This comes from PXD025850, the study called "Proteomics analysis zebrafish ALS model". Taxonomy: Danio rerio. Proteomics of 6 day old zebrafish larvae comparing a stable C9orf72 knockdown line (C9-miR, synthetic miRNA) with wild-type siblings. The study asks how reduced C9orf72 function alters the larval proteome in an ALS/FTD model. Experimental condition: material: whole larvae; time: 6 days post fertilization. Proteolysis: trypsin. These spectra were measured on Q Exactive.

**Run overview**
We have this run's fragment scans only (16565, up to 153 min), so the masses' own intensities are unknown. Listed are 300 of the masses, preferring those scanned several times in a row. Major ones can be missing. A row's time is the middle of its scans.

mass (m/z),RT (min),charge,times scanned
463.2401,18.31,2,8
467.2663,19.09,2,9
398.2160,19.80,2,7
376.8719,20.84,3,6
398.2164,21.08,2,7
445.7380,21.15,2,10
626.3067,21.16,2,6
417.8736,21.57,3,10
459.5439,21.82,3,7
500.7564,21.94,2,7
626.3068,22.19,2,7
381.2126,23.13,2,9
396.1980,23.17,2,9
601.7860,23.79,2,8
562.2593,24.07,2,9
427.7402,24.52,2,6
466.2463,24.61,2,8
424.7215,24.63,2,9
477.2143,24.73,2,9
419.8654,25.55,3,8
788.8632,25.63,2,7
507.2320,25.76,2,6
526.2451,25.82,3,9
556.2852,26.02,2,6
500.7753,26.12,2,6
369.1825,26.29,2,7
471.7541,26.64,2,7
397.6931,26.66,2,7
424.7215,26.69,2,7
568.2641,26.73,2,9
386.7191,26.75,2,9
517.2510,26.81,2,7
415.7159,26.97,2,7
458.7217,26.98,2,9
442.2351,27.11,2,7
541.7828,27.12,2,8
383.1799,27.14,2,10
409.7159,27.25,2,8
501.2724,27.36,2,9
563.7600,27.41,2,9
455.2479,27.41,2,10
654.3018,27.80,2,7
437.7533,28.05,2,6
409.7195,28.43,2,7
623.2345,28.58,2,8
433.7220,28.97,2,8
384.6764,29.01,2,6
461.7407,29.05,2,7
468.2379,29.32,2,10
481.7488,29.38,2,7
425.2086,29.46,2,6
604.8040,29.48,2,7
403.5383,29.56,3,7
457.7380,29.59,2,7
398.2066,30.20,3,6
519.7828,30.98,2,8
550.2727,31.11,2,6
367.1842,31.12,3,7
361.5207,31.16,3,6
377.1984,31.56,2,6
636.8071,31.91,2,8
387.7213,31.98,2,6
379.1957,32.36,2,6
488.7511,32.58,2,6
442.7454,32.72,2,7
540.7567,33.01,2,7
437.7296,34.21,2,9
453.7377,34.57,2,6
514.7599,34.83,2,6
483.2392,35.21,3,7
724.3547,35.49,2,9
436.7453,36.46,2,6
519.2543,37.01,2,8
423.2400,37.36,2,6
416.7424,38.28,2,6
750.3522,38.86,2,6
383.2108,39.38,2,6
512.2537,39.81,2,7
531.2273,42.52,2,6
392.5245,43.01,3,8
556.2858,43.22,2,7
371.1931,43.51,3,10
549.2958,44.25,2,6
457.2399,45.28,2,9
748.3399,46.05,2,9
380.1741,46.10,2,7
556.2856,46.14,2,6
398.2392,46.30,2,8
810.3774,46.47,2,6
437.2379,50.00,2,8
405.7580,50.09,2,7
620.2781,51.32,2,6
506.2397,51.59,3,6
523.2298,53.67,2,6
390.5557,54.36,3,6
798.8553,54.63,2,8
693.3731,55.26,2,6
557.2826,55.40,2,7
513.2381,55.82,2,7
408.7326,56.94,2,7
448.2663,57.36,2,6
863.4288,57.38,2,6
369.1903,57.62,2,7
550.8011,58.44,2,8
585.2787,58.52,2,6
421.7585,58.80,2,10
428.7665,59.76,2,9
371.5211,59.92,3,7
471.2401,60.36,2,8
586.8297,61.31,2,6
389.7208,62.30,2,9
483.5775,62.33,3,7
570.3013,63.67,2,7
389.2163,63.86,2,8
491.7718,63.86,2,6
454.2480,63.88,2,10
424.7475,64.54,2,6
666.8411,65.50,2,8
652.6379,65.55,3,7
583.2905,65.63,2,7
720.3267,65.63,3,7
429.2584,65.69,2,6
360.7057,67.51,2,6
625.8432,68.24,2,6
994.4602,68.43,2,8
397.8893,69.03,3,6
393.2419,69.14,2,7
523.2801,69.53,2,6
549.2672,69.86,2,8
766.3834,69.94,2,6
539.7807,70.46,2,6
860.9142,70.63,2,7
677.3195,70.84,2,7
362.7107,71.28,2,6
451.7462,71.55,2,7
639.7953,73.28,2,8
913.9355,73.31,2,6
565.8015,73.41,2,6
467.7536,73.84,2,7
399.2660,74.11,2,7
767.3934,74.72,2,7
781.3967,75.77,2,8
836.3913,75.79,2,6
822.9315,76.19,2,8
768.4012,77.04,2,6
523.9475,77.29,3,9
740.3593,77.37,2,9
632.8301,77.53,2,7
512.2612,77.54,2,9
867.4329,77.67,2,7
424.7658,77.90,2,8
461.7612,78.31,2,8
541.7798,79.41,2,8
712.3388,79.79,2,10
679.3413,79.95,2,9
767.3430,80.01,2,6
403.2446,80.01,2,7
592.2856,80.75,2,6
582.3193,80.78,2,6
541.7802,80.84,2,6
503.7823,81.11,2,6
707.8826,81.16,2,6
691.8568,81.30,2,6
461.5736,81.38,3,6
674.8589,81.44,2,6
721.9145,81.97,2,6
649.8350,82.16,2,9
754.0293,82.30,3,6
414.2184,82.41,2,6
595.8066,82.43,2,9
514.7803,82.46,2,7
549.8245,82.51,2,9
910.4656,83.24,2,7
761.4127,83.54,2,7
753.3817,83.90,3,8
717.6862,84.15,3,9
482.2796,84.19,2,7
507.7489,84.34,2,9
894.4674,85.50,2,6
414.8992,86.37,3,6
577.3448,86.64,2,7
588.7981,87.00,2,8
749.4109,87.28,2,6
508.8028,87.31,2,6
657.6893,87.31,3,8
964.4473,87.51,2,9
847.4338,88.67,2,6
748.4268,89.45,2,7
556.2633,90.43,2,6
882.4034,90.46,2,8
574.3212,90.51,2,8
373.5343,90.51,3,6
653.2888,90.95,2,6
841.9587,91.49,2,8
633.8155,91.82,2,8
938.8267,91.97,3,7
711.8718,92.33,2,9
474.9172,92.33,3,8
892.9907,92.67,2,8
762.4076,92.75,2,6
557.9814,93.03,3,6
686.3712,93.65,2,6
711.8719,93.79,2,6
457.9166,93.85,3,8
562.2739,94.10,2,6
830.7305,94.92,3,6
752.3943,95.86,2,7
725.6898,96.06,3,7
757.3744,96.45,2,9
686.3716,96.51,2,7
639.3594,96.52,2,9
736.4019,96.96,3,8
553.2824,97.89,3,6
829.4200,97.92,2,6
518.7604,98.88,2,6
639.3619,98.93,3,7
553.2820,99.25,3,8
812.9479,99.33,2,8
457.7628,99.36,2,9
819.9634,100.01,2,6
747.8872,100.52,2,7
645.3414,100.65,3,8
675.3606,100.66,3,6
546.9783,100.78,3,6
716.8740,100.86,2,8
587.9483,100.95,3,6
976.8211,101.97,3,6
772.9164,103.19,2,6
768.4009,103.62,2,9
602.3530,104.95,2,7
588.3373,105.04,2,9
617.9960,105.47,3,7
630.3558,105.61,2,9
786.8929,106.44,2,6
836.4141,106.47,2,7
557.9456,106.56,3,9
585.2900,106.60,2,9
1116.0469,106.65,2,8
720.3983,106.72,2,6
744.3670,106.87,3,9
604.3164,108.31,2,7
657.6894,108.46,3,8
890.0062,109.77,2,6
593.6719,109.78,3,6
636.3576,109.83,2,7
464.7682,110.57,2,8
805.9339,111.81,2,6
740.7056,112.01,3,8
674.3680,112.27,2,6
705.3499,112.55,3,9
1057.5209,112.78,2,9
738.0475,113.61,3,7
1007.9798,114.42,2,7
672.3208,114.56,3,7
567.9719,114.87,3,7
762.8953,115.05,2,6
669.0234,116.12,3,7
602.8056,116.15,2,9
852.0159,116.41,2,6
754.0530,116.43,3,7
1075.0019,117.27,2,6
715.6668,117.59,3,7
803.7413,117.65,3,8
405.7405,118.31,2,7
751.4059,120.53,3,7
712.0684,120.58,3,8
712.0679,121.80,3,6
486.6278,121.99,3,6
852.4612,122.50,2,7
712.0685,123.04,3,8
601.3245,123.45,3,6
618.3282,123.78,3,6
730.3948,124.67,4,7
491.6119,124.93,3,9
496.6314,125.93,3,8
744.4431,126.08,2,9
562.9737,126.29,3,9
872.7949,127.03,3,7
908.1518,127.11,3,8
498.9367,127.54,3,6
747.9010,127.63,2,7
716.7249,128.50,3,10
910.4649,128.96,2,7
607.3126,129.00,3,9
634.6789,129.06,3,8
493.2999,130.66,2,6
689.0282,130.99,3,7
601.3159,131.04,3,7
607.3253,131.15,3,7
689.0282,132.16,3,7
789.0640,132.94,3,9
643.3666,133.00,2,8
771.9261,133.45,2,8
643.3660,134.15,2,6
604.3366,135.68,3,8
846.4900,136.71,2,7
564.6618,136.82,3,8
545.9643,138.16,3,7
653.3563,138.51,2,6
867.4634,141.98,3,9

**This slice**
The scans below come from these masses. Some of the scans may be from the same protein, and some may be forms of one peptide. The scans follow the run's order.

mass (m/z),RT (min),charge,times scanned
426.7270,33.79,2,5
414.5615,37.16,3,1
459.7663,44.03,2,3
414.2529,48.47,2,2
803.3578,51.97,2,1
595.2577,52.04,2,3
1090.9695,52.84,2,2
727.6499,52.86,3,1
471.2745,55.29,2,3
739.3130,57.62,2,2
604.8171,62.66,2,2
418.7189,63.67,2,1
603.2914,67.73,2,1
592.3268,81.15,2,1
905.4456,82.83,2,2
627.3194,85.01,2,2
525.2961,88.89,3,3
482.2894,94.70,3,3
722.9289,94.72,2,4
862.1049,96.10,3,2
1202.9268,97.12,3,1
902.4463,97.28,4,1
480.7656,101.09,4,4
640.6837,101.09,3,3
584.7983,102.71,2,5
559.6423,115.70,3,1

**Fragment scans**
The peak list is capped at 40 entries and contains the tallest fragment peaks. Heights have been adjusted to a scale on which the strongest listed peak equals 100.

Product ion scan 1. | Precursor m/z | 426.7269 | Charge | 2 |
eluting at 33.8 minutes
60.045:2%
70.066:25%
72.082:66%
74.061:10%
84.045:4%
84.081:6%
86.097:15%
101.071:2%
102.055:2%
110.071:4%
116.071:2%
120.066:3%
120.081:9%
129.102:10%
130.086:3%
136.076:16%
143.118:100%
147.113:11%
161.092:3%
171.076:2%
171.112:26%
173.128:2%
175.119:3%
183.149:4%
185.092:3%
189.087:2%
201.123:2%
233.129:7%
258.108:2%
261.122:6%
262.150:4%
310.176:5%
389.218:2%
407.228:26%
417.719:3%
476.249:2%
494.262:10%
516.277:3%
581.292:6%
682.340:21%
What each peak is: y1 (147.113) | y2 (310.176) | y3 (407.228) | y4 (494.262) | y5 (581.292) | y6 (682.340) | b2 (171.112) | y1-H2O (129.102) | y1-NH3 (130.086) | y3-H2O (389.218) | y4-H2O (476.249) | a2 (143.118) | parent-H2O++ (417.719) | internal TS-CO (161.092) | internal TS-H2O (171.076) | internal VT-CO (173.128) | internal SP (185.092) | internal TS (189.087) | internal VT (201.123) | internal PY-CO (233.129) | internal PY (261.122) | imm(S) (60.045) | imm(P) (70.066) | imm(V) (72.082) | imm(T) (74.061) | imm(K-NH3) (84.081) | imm(Y) (136.076)
Suggested sequence: AVTSSPYK
Posterior probability: 0.99

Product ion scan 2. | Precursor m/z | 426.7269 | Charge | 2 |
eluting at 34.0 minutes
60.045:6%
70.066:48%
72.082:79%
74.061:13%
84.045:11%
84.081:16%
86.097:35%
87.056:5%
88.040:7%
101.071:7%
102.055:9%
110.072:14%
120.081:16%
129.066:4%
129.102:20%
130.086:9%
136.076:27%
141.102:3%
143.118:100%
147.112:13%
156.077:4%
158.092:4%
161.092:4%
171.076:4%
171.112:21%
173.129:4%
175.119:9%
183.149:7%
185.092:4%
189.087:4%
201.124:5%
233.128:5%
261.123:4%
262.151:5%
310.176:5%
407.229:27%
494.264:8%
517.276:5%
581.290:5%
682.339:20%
The same precursor as scan 1 and at about the same time. Shared peaks include scan 1's b2, y1, y2, y3, y4, y5 and y6.
What each peak is: y1 (147.112) | y2 (310.176) | y3 (407.229) | y4 (494.264) | y5 (581.290) | y6 (682.339) | b2 (171.112) | y1-H2O (129.102) | y1-NH3 (130.086) | a2 (143.118) | internal TS-CO (161.092) | internal TS-H2O (171.076) | internal VT-CO (173.129) | internal SP (185.092) | internal TS (189.087) | internal VT (201.124) | internal PY-CO (233.128) | internal PY (261.123) | imm(S) (60.045) | imm(P) (70.066) | imm(V) (72.082) | imm(T) (74.061) | imm(K-NH3) (84.081) | imm(Y) (136.076)
Suggested sequence: AVTSSPYK
Posterior probability: 0.99

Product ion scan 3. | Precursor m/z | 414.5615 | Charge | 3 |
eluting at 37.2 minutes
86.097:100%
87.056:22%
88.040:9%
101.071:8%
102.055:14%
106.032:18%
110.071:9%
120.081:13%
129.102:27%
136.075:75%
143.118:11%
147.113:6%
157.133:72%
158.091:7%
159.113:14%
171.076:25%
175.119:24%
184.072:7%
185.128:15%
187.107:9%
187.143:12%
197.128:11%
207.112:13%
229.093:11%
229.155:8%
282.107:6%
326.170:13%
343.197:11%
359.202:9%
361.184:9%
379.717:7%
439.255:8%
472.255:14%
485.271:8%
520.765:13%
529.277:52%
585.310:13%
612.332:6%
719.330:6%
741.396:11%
What each peak is: y1 (175.119) | y3 (359.202) | y7++ (379.717) | y9++ (472.255) | y10++ (529.277) | b2 (185.128) | y1-NH3 (158.091) | y5-NH3 (585.310) | y7-NH3 (741.396) | y10-NH3++ (520.765) | a2 (157.133) | internal VS-CO (159.113) | internal VS (187.107) | internal NN (229.093) | imm(L/I) (86.097) | imm(N) (87.056)
Suggested sequence: ALNNAGVSRPSR
Posterior probability: 0.90

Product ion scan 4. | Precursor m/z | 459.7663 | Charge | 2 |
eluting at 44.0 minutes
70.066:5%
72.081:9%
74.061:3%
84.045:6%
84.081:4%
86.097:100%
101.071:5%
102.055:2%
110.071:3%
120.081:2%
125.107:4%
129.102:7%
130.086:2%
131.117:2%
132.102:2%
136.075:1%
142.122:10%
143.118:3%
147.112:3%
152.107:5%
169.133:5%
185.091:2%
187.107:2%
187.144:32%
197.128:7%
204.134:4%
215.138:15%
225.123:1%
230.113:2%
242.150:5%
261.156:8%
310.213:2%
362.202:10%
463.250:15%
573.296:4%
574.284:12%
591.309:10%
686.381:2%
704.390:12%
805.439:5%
What each peak is: y1 (147.112) | y2 (204.134) | y3 (261.156) | y4 (362.202) | y5 (463.250) | y6 (591.309) | y7 (704.390) | y8 (805.439) | b2 (215.138) | y1-H2O (129.102) | y1-NH3 (130.086) | y2-NH3 (187.107) | y6-H2O (573.296) | y6-NH3 (574.284) | y7-H2O (686.381) | b2-H2O (197.128) | b3-H2O (310.213) | a2 (187.144) | internal QT (230.113) | internal IQ (242.150) | imm(T) (74.061) | imm(Q-NH3) (84.045) | imm(K-NH3) (84.081) | imm(L/I) (86.097) | imm(Q) (101.071)
Suggested sequence: LTIQTTGGK
Posterior probability: 0.99

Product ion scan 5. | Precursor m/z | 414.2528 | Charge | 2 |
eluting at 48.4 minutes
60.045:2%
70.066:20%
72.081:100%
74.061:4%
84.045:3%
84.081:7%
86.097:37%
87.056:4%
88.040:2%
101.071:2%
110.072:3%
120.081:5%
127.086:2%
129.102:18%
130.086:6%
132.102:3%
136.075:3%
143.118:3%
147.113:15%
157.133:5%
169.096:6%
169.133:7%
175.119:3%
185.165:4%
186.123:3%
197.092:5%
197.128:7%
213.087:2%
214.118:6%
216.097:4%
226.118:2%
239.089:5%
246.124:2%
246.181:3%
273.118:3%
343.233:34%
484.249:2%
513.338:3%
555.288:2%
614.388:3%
What each peak is: y1 (147.113) | y2 (246.181) | y3 (343.233) | y5 (513.338) | y6 (614.388) | b2 (214.118) | y1-H2O (129.102) | y1-NH3 (130.086) | b2-NH3 (197.092) | a2 (186.123) | internal PV-CO (169.133) | internal PV (197.128) | internal NT (216.097) | internal NTG (273.118) | imm(P) (70.066) | imm(V) (72.081) | imm(T) (74.061) | imm(K-NH3) (84.081) | imm(L/I) (86.097) | imm(N) (87.056)
Suggested sequence: VNTGIPVK
Posterior probability: 0.99

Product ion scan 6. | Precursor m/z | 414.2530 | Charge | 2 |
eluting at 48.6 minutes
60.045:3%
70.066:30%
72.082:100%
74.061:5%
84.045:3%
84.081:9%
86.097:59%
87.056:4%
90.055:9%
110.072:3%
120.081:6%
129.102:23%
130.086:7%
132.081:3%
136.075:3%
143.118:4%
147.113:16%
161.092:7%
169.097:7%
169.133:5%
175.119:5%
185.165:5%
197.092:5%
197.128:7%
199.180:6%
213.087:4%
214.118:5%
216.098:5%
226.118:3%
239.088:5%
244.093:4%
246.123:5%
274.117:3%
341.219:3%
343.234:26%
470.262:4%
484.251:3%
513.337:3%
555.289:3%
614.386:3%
The same precursor as scan 5 and at about the same time. Shared peaks include scan 5's b2, y1, y3, y5 and y6.
What each peak is: y1 (147.113) | y3 (343.234) | y5 (513.337) | y6 (614.386) | b2 (214.118) | y1-H2O (129.102) | y1-NH3 (130.086) | b2-NH3 (197.092) | internal PV-CO (169.133) | internal PV (197.128) | internal NT (216.098) | imm(P) (70.066) | imm(V) (72.082) | imm(T) (74.061) | imm(K-NH3) (84.081) | imm(L/I) (86.097) | imm(N) (87.056)
Suggested sequence: VNTGIPVK
Posterior probability: 0.90

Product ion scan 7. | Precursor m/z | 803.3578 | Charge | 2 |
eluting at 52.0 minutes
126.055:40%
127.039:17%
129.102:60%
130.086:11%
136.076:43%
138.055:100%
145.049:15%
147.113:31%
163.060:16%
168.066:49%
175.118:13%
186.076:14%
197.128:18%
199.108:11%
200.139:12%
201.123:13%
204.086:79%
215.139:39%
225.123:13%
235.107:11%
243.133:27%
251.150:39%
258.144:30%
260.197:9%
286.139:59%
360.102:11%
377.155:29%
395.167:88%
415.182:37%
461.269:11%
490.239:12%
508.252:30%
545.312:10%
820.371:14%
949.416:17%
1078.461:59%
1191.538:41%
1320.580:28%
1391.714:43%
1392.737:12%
What each peak is: y1 (147.113) | y4 (461.269) | y7 (820.371) | y8 (949.416) | y9 (1078.461) | y10 (1191.538) | y11 (1320.580) | b3 (286.139) | b4 (415.182) | y1-H2O (129.102) | y1-NH3 (130.086) | a3 (258.144) | internal EDD (360.102)
Suggested sequence: DGIEIEEDDEDAKK
Posterior probability: 0.99

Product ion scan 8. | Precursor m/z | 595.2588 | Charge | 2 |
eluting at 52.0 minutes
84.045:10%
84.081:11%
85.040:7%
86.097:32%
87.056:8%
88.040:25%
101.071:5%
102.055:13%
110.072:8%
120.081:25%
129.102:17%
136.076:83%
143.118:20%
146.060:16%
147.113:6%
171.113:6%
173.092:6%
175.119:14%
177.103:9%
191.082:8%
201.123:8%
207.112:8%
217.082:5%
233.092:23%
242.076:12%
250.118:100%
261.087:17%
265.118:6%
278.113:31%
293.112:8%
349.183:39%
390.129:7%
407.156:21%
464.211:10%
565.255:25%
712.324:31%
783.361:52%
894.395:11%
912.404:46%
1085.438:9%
What each peak is: y1 (175.119) | y3 (349.183) | y4 (464.211) | y5 (565.255) | y6 (712.324) | y7 (783.361) | y8 (912.404) | b2 (278.113) | b3 (407.156) | y8-H2O (894.395) | b2-NH3 (261.087) | b3-NH3 (390.129) | a1 (87.056) | a2 (250.118) | internal TD (217.082) | internal YE-CO (265.118) | internal YE (293.112) | imm(E-H2O) (84.045) | imm(D) (88.040) | imm(E) (102.055) | imm(F) (120.081) | imm(Y) (136.076)
Suggested sequence: NYEAFTDSSR
Posterior probability: 0.99

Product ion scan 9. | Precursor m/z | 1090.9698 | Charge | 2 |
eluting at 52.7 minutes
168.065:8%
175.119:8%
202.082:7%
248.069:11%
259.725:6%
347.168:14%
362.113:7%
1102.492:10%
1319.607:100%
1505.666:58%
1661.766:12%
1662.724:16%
What each peak is: y1 (175.119) | y3 (347.168) | y13 (1319.607) | y15 (1505.666) | y17 (1661.766) | b2 (248.069) | b3 (362.113) | internal NS (202.082)
Suggested sequence: SC(+57.02)NSAGVGEPSEETGATTVGDR
Posterior probability: 0.90

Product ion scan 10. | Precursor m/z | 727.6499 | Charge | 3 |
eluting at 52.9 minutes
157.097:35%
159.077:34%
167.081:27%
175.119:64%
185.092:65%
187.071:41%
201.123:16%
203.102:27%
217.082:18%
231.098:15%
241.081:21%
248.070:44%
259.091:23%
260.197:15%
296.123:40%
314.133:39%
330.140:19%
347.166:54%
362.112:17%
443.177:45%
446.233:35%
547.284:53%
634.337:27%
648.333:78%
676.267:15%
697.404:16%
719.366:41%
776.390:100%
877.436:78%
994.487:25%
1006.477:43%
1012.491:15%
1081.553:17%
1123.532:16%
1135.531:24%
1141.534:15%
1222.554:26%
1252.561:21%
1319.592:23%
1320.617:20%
The same neutral mass as scan 9, at another charge and at about the same time. Recurring here: scan 9's b2, b3, y1, y3 and y13.
What each peak is: y1 (175.119) | y3 (347.166) | y4 (446.233) | y5 (547.284) | y6 (648.333) | y7 (719.366) | y8 (776.390) | y9 (877.436) | y10 (1006.477) | y11 (1135.531) | y12 (1222.554) | y13 (1319.592) | b2 (248.070) | b3 (362.112) | b7 (676.267) | y3-NH3 (330.140) | internal GV (157.097) | internal SA (159.077) | internal PS-H2O (167.081) | internal PS (185.092) | internal GE (187.071) | internal TV (201.123) | internal TT (203.102) | internal SE (217.082) | internal ET (231.098) | internal EE-H2O (241.081) | internal EE (259.091) | internal EPS-H2O (296.123) | internal EPS (314.133) | internal EPSE (443.177)
Suggested sequence: SC(+57.02)NSAGVGEPSEETGATTVGDR
Posterior probability: 0.99

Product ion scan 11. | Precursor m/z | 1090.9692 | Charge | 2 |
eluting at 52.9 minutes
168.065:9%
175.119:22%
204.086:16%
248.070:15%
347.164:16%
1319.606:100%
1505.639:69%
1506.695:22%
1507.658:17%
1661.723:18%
The same precursor as scan 9 and at about the same time. Shared peaks include that scan's b2, y1, y3 and y13.
What each peak is: y1 (175.119) | y3 (347.164) | y13 (1319.606) | b2 (248.070)
Suggested sequence: SC(+57.02)NSAGVGEPSEETGATTVGDR
Posterior probability: 0.60

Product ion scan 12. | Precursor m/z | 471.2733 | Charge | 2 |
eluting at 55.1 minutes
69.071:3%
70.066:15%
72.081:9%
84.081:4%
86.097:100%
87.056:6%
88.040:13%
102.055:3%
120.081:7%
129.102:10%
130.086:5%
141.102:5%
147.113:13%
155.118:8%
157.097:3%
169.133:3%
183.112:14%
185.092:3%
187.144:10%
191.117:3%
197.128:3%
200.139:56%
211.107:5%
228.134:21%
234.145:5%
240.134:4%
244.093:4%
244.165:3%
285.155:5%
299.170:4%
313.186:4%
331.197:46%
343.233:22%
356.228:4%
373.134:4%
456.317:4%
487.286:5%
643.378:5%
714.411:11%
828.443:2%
What each peak is: y1 (147.113) | y2 (234.145) | y3 (331.197) | y5 (487.286) | y7 (643.378) | y8 (714.411) | b2 (228.134) | b3 (299.170) | y1-H2O (129.102) | y1-NH3 (130.086) | y3-H2O (313.186) | b2-NH3 (211.107) | a1 (87.056) | a2 (200.139) | internal GV (157.097) | internal VP-CO (169.133) | internal PS (185.092) | internal VP (197.128) | internal AGVG (285.155) | imm(P) (70.066) | imm(V) (72.081) | imm(K-NH3) (84.081) | imm(L/I) (86.097)
Suggested sequence: NLAGVGVPSK
Posterior probability: 0.99

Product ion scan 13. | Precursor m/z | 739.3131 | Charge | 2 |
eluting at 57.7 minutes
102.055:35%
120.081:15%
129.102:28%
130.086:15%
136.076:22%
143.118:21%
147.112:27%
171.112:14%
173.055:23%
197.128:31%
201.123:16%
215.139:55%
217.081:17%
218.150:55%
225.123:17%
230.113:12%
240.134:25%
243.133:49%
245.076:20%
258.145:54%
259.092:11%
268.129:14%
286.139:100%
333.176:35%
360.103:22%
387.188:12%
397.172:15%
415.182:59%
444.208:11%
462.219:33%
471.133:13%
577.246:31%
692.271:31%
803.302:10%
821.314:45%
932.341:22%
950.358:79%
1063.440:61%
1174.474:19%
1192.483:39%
Compared with scan 7, the neutral mass is about 128.09 Da lighter. The peaks in common include scan 7's b3, b4 and y1. Moved by the same mass: that scan's y4 to 333.176 (y3 here), y7 to 692.271 (y6 here), y8 to 821.314 (y7 here), y9 to 950.358 (y8 here), y10 to 1063.440 (y9 here).
What each peak is: y1 (147.112) | y2 (218.150) | y3 (333.176) | y4 (462.219) | y5 (577.246) | y6 (692.271) | y7 (821.314) | y8 (950.358) | y9 (1063.440) | y10 (1192.483) | b2 (173.055) | b3 (286.139) | b4 (415.182) | y1-H2O (129.102) | y1-NH3 (130.086) | y2-NH3 (201.123) | y4-H2O (444.208) | y7-H2O (803.302) | y8-H2O (932.341) | y10-H2O (1174.474) | b3-H2O (268.129) | b4-H2O (397.172) | a3 (258.145) | a4 (387.188) | internal GI-CO (143.118) | internal GI (171.112) | internal IE-CO (215.139) | internal ED-CO (217.081) | internal IE-H2O (225.123) | internal IE (243.133) | internal ED (245.076) | internal EE (259.092) | internal EDD (360.103) | imm(E) (102.055)
Suggested sequence: DGIEIEEDDEDAK
Posterior probability: 0.99

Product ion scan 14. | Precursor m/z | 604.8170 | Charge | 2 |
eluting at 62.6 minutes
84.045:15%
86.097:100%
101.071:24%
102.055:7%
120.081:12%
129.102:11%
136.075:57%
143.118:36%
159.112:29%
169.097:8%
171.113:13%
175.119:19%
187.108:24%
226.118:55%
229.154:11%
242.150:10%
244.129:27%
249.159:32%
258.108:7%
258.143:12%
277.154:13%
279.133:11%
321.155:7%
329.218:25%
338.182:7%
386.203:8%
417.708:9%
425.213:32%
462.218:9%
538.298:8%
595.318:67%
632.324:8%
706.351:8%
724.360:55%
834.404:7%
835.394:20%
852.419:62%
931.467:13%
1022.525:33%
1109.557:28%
What each peak is: y1 (175.119) | y2 (338.182) | y3 (425.213) | y4 (538.298) | y5 (595.318) | y6 (724.360) | y7 (852.419) | y9 (1022.525) | y10 (1109.557) | b2 (187.108) | b3 (244.129) | y2-NH3 (321.155) | y6-H2O (706.351) | y7-H2O (834.404) | y7-NH3 (835.394) | y7-H2O++ (417.708) | b2-H2O (169.097) | b3-H2O (226.118) | a2 (159.112) | internal GL-CO (143.118) | internal GL (171.113) | internal LQ (242.150) | internal QE (258.108) | internal SGL (258.143) | internal SGLQ (386.203) | imm(E-H2O) (84.045) | imm(L/I) (86.097) | imm(Q) (101.071) | imm(E) (102.055) | imm(Y) (136.075)
Suggested sequence: VSGLQEGISYR
Posterior probability: 0.99

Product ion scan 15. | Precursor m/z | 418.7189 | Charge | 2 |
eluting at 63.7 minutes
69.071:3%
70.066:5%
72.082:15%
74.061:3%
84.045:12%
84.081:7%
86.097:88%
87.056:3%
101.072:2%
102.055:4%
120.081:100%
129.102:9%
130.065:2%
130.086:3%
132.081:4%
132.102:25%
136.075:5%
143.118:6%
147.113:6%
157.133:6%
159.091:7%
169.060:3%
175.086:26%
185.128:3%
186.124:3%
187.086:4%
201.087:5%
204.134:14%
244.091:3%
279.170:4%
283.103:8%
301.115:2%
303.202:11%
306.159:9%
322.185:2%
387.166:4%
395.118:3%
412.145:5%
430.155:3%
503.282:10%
What each peak is: y1 (147.113) | y2 (204.134) | y3 (303.202) | y5 (503.282) | y1-H2O (129.102) | y1-NH3 (130.086) | y2-H2O (186.124) | a2 (306.159) | internal AE (201.087) | internal WAE (387.166) | imm(V) (72.082) | imm(E-H2O) (84.045) | imm(K-NH3) (84.081) | imm(E) (102.055) | imm(F) (120.081) | imm(W) (159.091)
Suggested sequence: FWAEVGK
Posterior probability: 0.95

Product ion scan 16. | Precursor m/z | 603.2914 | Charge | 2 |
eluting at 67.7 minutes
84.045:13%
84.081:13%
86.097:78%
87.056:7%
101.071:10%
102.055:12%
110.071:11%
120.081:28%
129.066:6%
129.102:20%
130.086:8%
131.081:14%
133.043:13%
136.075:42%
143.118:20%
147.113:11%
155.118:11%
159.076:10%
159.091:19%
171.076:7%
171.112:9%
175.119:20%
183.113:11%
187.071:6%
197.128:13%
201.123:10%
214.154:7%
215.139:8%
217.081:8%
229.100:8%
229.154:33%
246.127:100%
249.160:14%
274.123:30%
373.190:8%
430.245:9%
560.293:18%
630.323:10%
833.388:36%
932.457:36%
What each peak is: y1 (175.119) | y4 (560.293) | y7 (833.388) | y8 (932.457) | b2 (274.123) | b3 (373.190) | a1 (133.043) | a2 (246.127) | internal GT-CO (131.081) | internal GT (159.076) | internal DA (187.071) | internal TD (217.081) | imm(Q-NH3) (84.045) | imm(L/I) (86.097) | imm(Q) (101.071) | imm(W) (159.091)
Suggested sequence: C(+57.02)LVGTDAWQR
Posterior probability: 0.90

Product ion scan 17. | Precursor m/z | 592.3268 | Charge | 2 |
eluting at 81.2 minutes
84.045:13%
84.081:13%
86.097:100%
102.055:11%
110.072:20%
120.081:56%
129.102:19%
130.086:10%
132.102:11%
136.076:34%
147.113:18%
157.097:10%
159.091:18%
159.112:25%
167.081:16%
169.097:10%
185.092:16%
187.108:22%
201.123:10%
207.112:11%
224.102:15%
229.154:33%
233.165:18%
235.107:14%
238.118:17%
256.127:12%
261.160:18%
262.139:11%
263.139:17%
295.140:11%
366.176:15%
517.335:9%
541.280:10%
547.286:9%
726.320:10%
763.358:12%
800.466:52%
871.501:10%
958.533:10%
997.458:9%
What each peak is: y1 (147.113) | y5 (517.335) | y7 (800.466) | y8 (871.501) | y9 (958.533) | y1-H2O (129.102) | y1-NH3 (130.086) | b4-H2O (295.140) | b5-H2O (366.176) | internal PSA-H2O (238.118) | internal PSA (256.127) | internal PWTGV (541.280) | imm(K-NH3) (84.081) | imm(L/I) (86.097) | imm(W) (159.091)
Suggested sequence: AGPSAPWTGVIK
Posterior probability: 0.90

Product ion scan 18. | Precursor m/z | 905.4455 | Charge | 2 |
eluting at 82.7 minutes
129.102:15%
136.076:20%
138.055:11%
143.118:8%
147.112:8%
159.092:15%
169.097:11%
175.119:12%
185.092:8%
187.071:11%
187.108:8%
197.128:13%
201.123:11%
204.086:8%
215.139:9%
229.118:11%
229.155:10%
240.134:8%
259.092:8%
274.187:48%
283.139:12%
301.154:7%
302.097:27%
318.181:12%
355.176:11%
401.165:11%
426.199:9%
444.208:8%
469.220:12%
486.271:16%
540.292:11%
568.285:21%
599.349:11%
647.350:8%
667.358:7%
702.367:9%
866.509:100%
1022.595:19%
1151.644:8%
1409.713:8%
What each peak is: y1 (175.119) | y2 (274.187) | y5 (599.349) | y8 (866.509) | y10 (1022.595) | y11 (1151.644) | y13 (1409.713) | b2 (187.071) | b3 (302.097) | b4 (401.165) | internal AP (169.097) | internal VP (197.128) | internal VE-CO (201.123) | internal VE (229.118) | internal EE (259.092)
Suggested sequence: DADVEEEGVPVAPLDVR
Posterior probability: 0.99

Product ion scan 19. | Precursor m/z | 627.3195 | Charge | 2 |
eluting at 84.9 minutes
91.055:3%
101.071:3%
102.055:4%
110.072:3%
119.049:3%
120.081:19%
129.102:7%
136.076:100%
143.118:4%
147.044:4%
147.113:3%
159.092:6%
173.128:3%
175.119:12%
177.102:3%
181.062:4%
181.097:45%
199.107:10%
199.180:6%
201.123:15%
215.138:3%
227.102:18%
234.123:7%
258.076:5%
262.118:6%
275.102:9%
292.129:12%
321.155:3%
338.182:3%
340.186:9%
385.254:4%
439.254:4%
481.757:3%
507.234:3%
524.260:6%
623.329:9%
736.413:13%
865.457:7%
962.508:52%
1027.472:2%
What each peak is: y1 (175.119) | y2 (338.182) | y3 (524.260) | y4 (623.329) | y5 (736.413) | y6 (865.457) | y7 (962.508) | y7++ (481.757) | b2 (292.129) | y2-NH3 (321.155) | y3-NH3 (507.234) | b2-NH3 (275.102) | internal PE-CO (199.107) | internal PE (227.102) | internal PEI (340.186) | internal PEIV (439.254) | imm(Q) (101.071) | imm(E) (102.055) | imm(Y) (136.076) | imm(W) (159.092)
Suggested sequence: YQPEIVWYR
Posterior probability: 0.99

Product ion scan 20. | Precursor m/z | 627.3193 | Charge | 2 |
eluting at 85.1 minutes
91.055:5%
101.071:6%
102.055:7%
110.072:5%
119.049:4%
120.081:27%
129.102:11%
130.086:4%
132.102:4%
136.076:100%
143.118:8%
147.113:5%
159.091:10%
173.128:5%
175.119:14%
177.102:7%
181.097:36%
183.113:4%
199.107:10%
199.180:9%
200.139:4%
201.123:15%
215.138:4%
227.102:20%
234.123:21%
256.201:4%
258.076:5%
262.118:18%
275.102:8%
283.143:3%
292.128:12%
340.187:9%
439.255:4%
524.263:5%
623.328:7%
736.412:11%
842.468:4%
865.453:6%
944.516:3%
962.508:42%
The same precursor as scan 19 and at about the same time. Shared peaks include scan 19's b2, y1, y3, y4, y5, y6 and y7.
What each peak is: y1 (175.119) | y3 (524.263) | y4 (623.328) | y5 (736.412) | y6 (865.453) | y7 (962.508) | b2 (292.128) | b2-NH3 (275.102) | internal PE-CO (199.107) | internal PE (227.102) | internal PEI (340.187) | internal PEIV (439.255) | imm(Q) (101.071) | imm(E) (102.055) | imm(Y) (136.076) | imm(W) (159.091)
Suggested sequence: YQPEIVWYR
Posterior probability: 0.99

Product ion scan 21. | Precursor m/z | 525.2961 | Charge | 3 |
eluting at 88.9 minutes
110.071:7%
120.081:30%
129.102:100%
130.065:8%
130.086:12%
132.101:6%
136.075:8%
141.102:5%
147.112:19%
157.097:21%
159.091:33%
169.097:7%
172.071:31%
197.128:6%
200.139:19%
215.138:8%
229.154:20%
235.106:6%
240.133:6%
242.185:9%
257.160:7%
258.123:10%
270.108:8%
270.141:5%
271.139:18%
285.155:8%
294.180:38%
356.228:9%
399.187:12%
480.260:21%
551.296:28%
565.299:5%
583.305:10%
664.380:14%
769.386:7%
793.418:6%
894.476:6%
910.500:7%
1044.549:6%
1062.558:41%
What each peak is: y1 (147.112) | y2 (294.180) | y3 (480.260) | y4 (551.296) | y5 (664.380) | y6 (793.418) | y7 (894.476) | y9 (1062.558) | b2 (157.097) | b3 (271.139) | b9 (910.500) | y1-NH3 (130.086) | y9-H2O (1044.549) | a2 (129.102) | internal PA-CO (141.102) | internal PA (169.097) | internal GN (172.071) | internal IK (242.185) | internal AW (258.123) | internal GNI (285.155) | internal NIK (356.228) | internal PATE (399.187) | internal PATEIA (583.305) | imm(F) (120.081) | imm(W) (159.091)
Suggested sequence: VGNIKPATEIAWFK
Posterior probability: 0.99

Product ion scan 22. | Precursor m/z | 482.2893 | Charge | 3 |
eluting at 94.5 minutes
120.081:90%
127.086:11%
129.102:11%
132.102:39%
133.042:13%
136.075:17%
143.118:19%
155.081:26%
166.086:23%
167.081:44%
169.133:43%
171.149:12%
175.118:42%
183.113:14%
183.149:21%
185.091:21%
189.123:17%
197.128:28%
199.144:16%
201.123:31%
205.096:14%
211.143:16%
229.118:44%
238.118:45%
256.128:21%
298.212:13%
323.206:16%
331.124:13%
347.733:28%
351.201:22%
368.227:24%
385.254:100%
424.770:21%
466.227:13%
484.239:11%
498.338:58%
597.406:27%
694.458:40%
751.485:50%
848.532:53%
What each peak is: y1 (175.118) | y3 (385.254) | y4 (498.338) | y5 (597.406) | y6 (694.458) | y6++ (347.733) | y7 (751.485) | y8 (848.532) | y8++ (424.770) | b2 (229.118) | y3-NH3 (368.227) | a2 (201.123) | internal PG-CO (127.086) | internal PG (155.081) | internal PS-H2O (167.081) | internal PV-CO (169.133) | internal LP-CO (183.149) | internal PS (185.091) | internal PV (197.128) | internal LP (211.143) | internal PSA-H2O (238.118) | internal PSA (256.128) | internal PGPV (351.201)
Suggested sequence: LDLPSAPGPVIPIR
Posterior probability: 0.99

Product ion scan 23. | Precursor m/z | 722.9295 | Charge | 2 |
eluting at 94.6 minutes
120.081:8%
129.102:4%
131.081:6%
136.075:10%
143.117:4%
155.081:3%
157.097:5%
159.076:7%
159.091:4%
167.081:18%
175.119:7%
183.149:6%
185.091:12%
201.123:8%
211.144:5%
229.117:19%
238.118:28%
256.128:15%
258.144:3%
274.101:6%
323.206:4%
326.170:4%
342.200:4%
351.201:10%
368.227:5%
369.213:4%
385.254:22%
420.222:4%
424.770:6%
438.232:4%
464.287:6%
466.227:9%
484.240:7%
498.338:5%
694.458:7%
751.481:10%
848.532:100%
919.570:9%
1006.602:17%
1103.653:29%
Same neutral mass as scan 22, in a different charge state and at about the same time. The peaks in common include that scan's b2, y1, y3, y4, y6, y7, y8 and y8++.
What each peak is: y1 (175.119) | y3 (385.254) | y4 (498.338) | y6 (694.458) | y7 (751.481) | y8 (848.532) | y8++ (424.770) | y9 (919.570) | y10 (1006.602) | y11 (1103.653) | b2 (229.117) | b3 (342.200) | y3-NH3 (368.227) | a2 (201.123) | internal SA-CO (131.081) | internal PG (155.081) | internal PS-CO (157.097) | internal SA (159.076) | internal PS-H2O (167.081) | internal LP-CO (183.149) | internal PS (185.091) | internal LP (211.144) | internal PSA-H2O (238.118) | internal PSA (256.128) | internal DLP (326.170) | internal PGPV (351.201) | internal LPSA (369.213) | internal PGPVI (464.287)
Suggested sequence: LDLPSAPGPVIPIR
Posterior probability: 0.99

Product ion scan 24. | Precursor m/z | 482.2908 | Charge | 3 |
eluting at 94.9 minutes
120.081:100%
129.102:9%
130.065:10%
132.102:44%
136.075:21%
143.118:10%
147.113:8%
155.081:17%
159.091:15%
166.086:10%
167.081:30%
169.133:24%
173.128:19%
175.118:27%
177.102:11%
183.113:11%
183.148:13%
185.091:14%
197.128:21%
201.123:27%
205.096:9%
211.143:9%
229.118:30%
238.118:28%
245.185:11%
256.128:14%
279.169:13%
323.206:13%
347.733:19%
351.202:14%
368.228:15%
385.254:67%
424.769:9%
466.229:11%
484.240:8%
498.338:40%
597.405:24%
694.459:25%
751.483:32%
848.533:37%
The same precursor as scan 22 and at about the same time. Recurring here: that scan's y3, y4, y5, y6, y6++, y7, y8 and y8++.
What each peak is: y1 (175.118) | y3 (385.254) | y4 (498.338) | y5 (597.405) | y6 (694.459) | y6++ (347.733) | y7 (751.483) | y8 (848.533) | y8++ (424.769) | b2 (229.118) | y3-NH3 (368.228) | a2 (201.123) | internal PG (155.081) | internal PS-H2O (167.081) | internal PV-CO (169.133) | internal LP-CO (183.148) | internal PS (185.091) | internal PV (197.128) | internal LP (211.143) | internal PSA-H2O (238.118) | internal PSA (256.128) | internal PGPV (351.202)
Suggested sequence: LDLPSAPGPVIPIR
Posterior probability: 0.99

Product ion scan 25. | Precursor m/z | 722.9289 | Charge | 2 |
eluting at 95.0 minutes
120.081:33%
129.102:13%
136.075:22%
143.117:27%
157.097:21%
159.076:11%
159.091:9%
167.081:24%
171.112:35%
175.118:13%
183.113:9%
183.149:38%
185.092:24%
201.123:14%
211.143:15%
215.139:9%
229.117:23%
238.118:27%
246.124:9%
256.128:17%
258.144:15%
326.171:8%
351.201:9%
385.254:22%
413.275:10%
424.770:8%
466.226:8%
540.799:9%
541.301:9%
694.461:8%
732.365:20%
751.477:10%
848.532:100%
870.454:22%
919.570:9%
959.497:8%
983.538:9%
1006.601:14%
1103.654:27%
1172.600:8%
Same precursor as scan 23 and at about the same time. The peaks in common include scan 23's y3, y6, y7, y8, y8++, y9, y10 and y11.
What each peak is: y1 (175.118) | y3 (385.254) | y6 (694.461) | y7 (751.477) | y8 (848.532) | y8++ (424.770) | y9 (919.570) | y10 (1006.601) | y11 (1103.654) | b2 (229.117) | a2 (201.123) | internal PSA-H2O (238.118) | internal PSA (256.128) | internal DLP (326.171) | internal PGPV (351.201)
Suggested sequence: LDLPSAPGPVIPIR
Posterior probability: 0.99

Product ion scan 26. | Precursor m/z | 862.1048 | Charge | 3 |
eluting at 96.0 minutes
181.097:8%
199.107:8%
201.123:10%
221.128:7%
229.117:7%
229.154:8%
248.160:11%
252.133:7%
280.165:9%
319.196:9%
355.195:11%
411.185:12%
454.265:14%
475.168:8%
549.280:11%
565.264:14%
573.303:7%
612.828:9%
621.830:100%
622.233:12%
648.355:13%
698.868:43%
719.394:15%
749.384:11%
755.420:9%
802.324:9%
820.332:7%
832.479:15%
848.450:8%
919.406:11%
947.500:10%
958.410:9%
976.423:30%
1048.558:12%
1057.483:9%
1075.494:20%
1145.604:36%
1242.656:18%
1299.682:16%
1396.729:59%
What each peak is: y2 (248.160) | y3 (319.196) | y5 (549.280) | y6 (648.355) | y7 (719.394) | y8 (832.479) | y9 (947.500) | y10 (1048.558) | y11 (1145.604) | y11++ (573.303) | y12 (1242.656) | y12++ (621.830) | y13 (1299.682) | y14 (1396.729) | y14++ (698.868) | y15++ (755.420) | b5 (622.233) | b7 (820.332) | b8 (919.406) | b9 (976.423) | b10 (1075.494) | y12-H2O++ (612.828) | b7-H2O (802.324) | b9-H2O (958.410) | b10-H2O (1057.483) | a2 (221.128) | internal PT-H2O (181.097) | internal PT (199.107) | internal TV (201.123) | internal DL (229.117) | internal PGP (252.133) | internal PTVG (355.195) | internal PPTD (411.185) | internal PTVGV (454.265) | internal TEED (475.168) | internal PGPPTD (565.264)
Suggested sequence: FTEEDPTVGVIPGPPTDLAVTEATK
Posterior probability: 0.99

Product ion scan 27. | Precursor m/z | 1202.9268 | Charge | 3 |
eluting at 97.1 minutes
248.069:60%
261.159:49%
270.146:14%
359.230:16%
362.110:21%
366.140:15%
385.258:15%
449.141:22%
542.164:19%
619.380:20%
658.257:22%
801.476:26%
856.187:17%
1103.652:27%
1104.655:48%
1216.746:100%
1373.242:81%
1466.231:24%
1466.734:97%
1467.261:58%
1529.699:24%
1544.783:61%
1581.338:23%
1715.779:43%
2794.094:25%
What each peak is: y3 (385.258) | y11 (1103.652) | y12 (1216.746) | y27++ (1373.242) | y29++ (1466.231) | b2 (248.069) | b3 (362.110) | b4 (449.141) | b7-H2O (658.257)
Suggested sequence: SC(+57.02)NSAGVGEPSEETGATTVGDRLDLPSAPGPVIPIR
Posterior probability: 0.60

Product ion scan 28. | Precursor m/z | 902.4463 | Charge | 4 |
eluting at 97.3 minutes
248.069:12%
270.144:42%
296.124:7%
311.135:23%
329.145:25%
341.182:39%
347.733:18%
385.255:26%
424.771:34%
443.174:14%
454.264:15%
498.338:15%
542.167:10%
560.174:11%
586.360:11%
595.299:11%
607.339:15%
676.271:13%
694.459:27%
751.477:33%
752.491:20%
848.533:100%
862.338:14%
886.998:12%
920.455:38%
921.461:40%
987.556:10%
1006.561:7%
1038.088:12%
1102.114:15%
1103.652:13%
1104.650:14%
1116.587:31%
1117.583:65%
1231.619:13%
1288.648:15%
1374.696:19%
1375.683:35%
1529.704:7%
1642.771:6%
Relative to scan 24, the neutral mass is about 2161.91 Da heavier. Shared peaks include scan 24's y3, y4, y6, y6++, y7, y8 and y8++.
What each peak is: y3 (385.255) | y4 (498.338) | y6 (694.459) | y6++ (347.733) | y7 (751.477) | y8 (848.533) | y8++ (424.771) | y11 (1103.652) | y17++ (886.998) | b2 (248.069) | b7 (676.271) | b9 (862.338) | b6-NH3 (560.174) | internal EPSE (443.174) | y11 iso1 (1104.650)
Suggested sequence: SC(+57.02)NSAGVGEPSEETGATTVGDRLDLPSAPGPVIPIR
Posterior probability: 0.90

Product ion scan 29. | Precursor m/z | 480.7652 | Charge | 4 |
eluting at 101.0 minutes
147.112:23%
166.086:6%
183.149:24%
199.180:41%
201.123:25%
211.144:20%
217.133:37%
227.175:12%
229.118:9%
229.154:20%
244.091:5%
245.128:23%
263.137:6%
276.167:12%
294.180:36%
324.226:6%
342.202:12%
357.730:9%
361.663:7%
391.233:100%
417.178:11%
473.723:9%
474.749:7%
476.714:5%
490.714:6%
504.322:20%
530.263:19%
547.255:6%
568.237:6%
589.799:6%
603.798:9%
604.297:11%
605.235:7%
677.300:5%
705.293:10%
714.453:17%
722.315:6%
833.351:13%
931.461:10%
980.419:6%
What each peak is: y1 (147.112) | y2 (294.180) | y3 (391.233) | y4 (504.322) | y6 (714.453) | y6++ (357.730) | b2 (227.175) | b3 (342.202) | b8 (931.461) | b9++ (530.263) | b10++ (603.798) | a2 (199.180) | internal PI-CO (183.149) | internal IS (201.123) | internal PI (211.144) | internal FP-CO (217.133) | internal LD (229.118) | internal FP (245.128) | internal PII (324.226) | b10++ iso1 (604.297)
Suggested sequence: LLDISHDHQFPIIPFK
Posterior probability: 0.99

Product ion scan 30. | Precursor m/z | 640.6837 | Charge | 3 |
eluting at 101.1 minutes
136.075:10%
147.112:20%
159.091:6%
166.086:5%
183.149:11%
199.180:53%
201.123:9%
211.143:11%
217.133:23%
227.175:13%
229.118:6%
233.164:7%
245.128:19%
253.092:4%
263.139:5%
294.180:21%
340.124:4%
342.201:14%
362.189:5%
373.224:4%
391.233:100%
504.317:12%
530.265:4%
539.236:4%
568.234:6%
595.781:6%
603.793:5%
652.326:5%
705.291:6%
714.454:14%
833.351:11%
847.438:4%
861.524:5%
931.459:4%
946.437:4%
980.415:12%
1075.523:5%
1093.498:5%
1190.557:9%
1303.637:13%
The same neutral mass as scan 29, at another charge and at about the same time. Recurring here: that scan's b8, b9++, b10++, y1, y2, y3, y4 and y6.
What each peak is: y1 (147.112) | y2 (294.180) | y3 (391.233) | y4 (504.317) | y6 (714.454) | y7 (861.524) | y14++ (847.438) | b2 (227.175) | b3 (342.201) | b8 (931.459) | b9++ (530.265) | b10++ (603.793) | b11 (1303.637) | b11++ (652.326) | y3-H2O (373.224) | a2 (199.180) | internal PI-CO (183.149) | internal IS (201.123) | internal PI (211.143) | internal FP-CO (217.133) | internal LD (229.118) | internal FP (245.128) | internal HD (253.092) | internal SHD (340.124)
Suggested sequence: LLDISHDHQFPIIPFK
Posterior probability: 0.99

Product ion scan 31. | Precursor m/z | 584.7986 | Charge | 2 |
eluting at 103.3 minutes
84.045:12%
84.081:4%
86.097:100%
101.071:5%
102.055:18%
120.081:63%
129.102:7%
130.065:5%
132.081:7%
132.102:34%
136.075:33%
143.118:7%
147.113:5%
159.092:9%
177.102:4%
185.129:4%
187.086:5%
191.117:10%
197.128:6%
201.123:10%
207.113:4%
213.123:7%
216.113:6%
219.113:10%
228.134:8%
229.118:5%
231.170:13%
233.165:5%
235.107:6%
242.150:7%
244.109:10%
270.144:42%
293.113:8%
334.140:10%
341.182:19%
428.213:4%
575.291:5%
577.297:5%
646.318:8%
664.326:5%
What each peak is: y1 (147.113) | b2 (219.113) | y1-H2O (129.102) | a2 (191.117) | imm(E-H2O) (84.045) | imm(K-NH3) (84.081) | imm(L/I) (86.097) | imm(E) (102.055) | imm(F) (120.081)
Suggested sequence: FALFDLAEDK
Posterior probability: 0.60

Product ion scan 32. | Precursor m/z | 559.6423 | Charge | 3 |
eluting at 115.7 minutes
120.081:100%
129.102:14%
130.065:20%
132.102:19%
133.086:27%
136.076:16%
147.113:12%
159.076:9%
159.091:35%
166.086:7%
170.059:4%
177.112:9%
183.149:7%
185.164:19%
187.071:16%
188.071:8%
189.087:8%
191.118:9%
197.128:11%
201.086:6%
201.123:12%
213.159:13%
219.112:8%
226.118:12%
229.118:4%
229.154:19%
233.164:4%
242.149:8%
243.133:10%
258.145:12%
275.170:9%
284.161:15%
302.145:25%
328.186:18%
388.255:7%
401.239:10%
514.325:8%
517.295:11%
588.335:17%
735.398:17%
What each peak is: y1 (147.113) | y2 (275.170) | y3 (388.255) | y4 (517.295) | y5 (588.335) | y6 (735.398) | b2 (189.087) | b4 (401.239) | b5 (514.325) | y1-H2O (129.102) | y2-NH3 (258.145) | b3-H2O (284.161) | imm(F) (120.081)
Suggested sequence: TSLVLIGEEFAELQK
Posterior probability: 0.99

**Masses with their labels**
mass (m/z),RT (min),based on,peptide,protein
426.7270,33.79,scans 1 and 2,AVTSSPYK,myom1a
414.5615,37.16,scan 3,ALNNAGVSRPSR,myom1a
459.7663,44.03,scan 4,LTIQTTGGK,myom1a
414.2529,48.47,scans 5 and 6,VNTGIPVK,myom1a
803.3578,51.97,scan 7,DGIEIEEDDEDAKK,myom1a
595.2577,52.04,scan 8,NYEAFTDSSR,myom1a
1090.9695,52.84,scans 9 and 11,SC(+57.02)NSAGVGEPSEETGATTVGDR,myom1a
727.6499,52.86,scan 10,SC(+57.02)NSAGVGEPSEETGATTVGDR,myom1a
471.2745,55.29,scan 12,NLAGVGVPSK,myom1a
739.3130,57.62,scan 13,DGIEIEEDDEDAK,myom1a
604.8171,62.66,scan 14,VSGLQEGISYR,myom1a
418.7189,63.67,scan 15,FWAEVGK,myom1a
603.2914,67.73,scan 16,C(+57.02)LVGTDAWQR,myom1a
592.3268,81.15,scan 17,AGPSAPWTGVIK,myom1a
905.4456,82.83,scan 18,DADVEEEGVPVAPLDVR,myom1a
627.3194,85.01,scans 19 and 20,YQPEIVWYR,myom1a
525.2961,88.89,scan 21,VGNIKPATEIAWFK,myom1a
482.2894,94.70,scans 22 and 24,LDLPSAPGPVIPIR,myom1a
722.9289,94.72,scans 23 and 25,LDLPSAPGPVIPIR,myom1a
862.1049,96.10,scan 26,FTEEDPTVGVIPGPPTDLAVTEATK,myom1a
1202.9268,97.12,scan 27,SC(+57.02)NSAGVGEPSEETGATTVGDRLDLPSAPGPVIPIR (uncertain),"myom1a, if the peptide is right"
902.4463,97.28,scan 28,SC(+57.02)NSAGVGEPSEETGATTVGDRLDLPSAPGPVIPIR,myom1a
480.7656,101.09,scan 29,LLDISHDHQFPIIPFK,myom1a
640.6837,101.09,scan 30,LLDISHDHQFPIIPFK,myom1a
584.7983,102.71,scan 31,FALFDLAEDK (uncertain),"myom1a, if the peptide is right"
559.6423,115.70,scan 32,TSLVLIGEEFAELQK,myom1a

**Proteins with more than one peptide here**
- Scans 1, 2, 3, 4, 5, 6, 7, 8, 9, 10, 12, 13, 14, 15, 16, 17, 18, 19, 20, 21, 22, 23, 24, 25, 26, 28, 29, 30 and 32: 21 peptides of Myomesin 1A (skelemin) (myom1a, A0A8M1NUG4). These scans cover residues 317-325, 381-397, 466-477, 495-531, 556-573, 594-629, 774-781, 883-893, 900-909, 955-973, 1013-1028, 1043-1049, 1110-1124 and 1161-1188 of its 1483 residues. Scans 11, 27 and 31 may belong here too.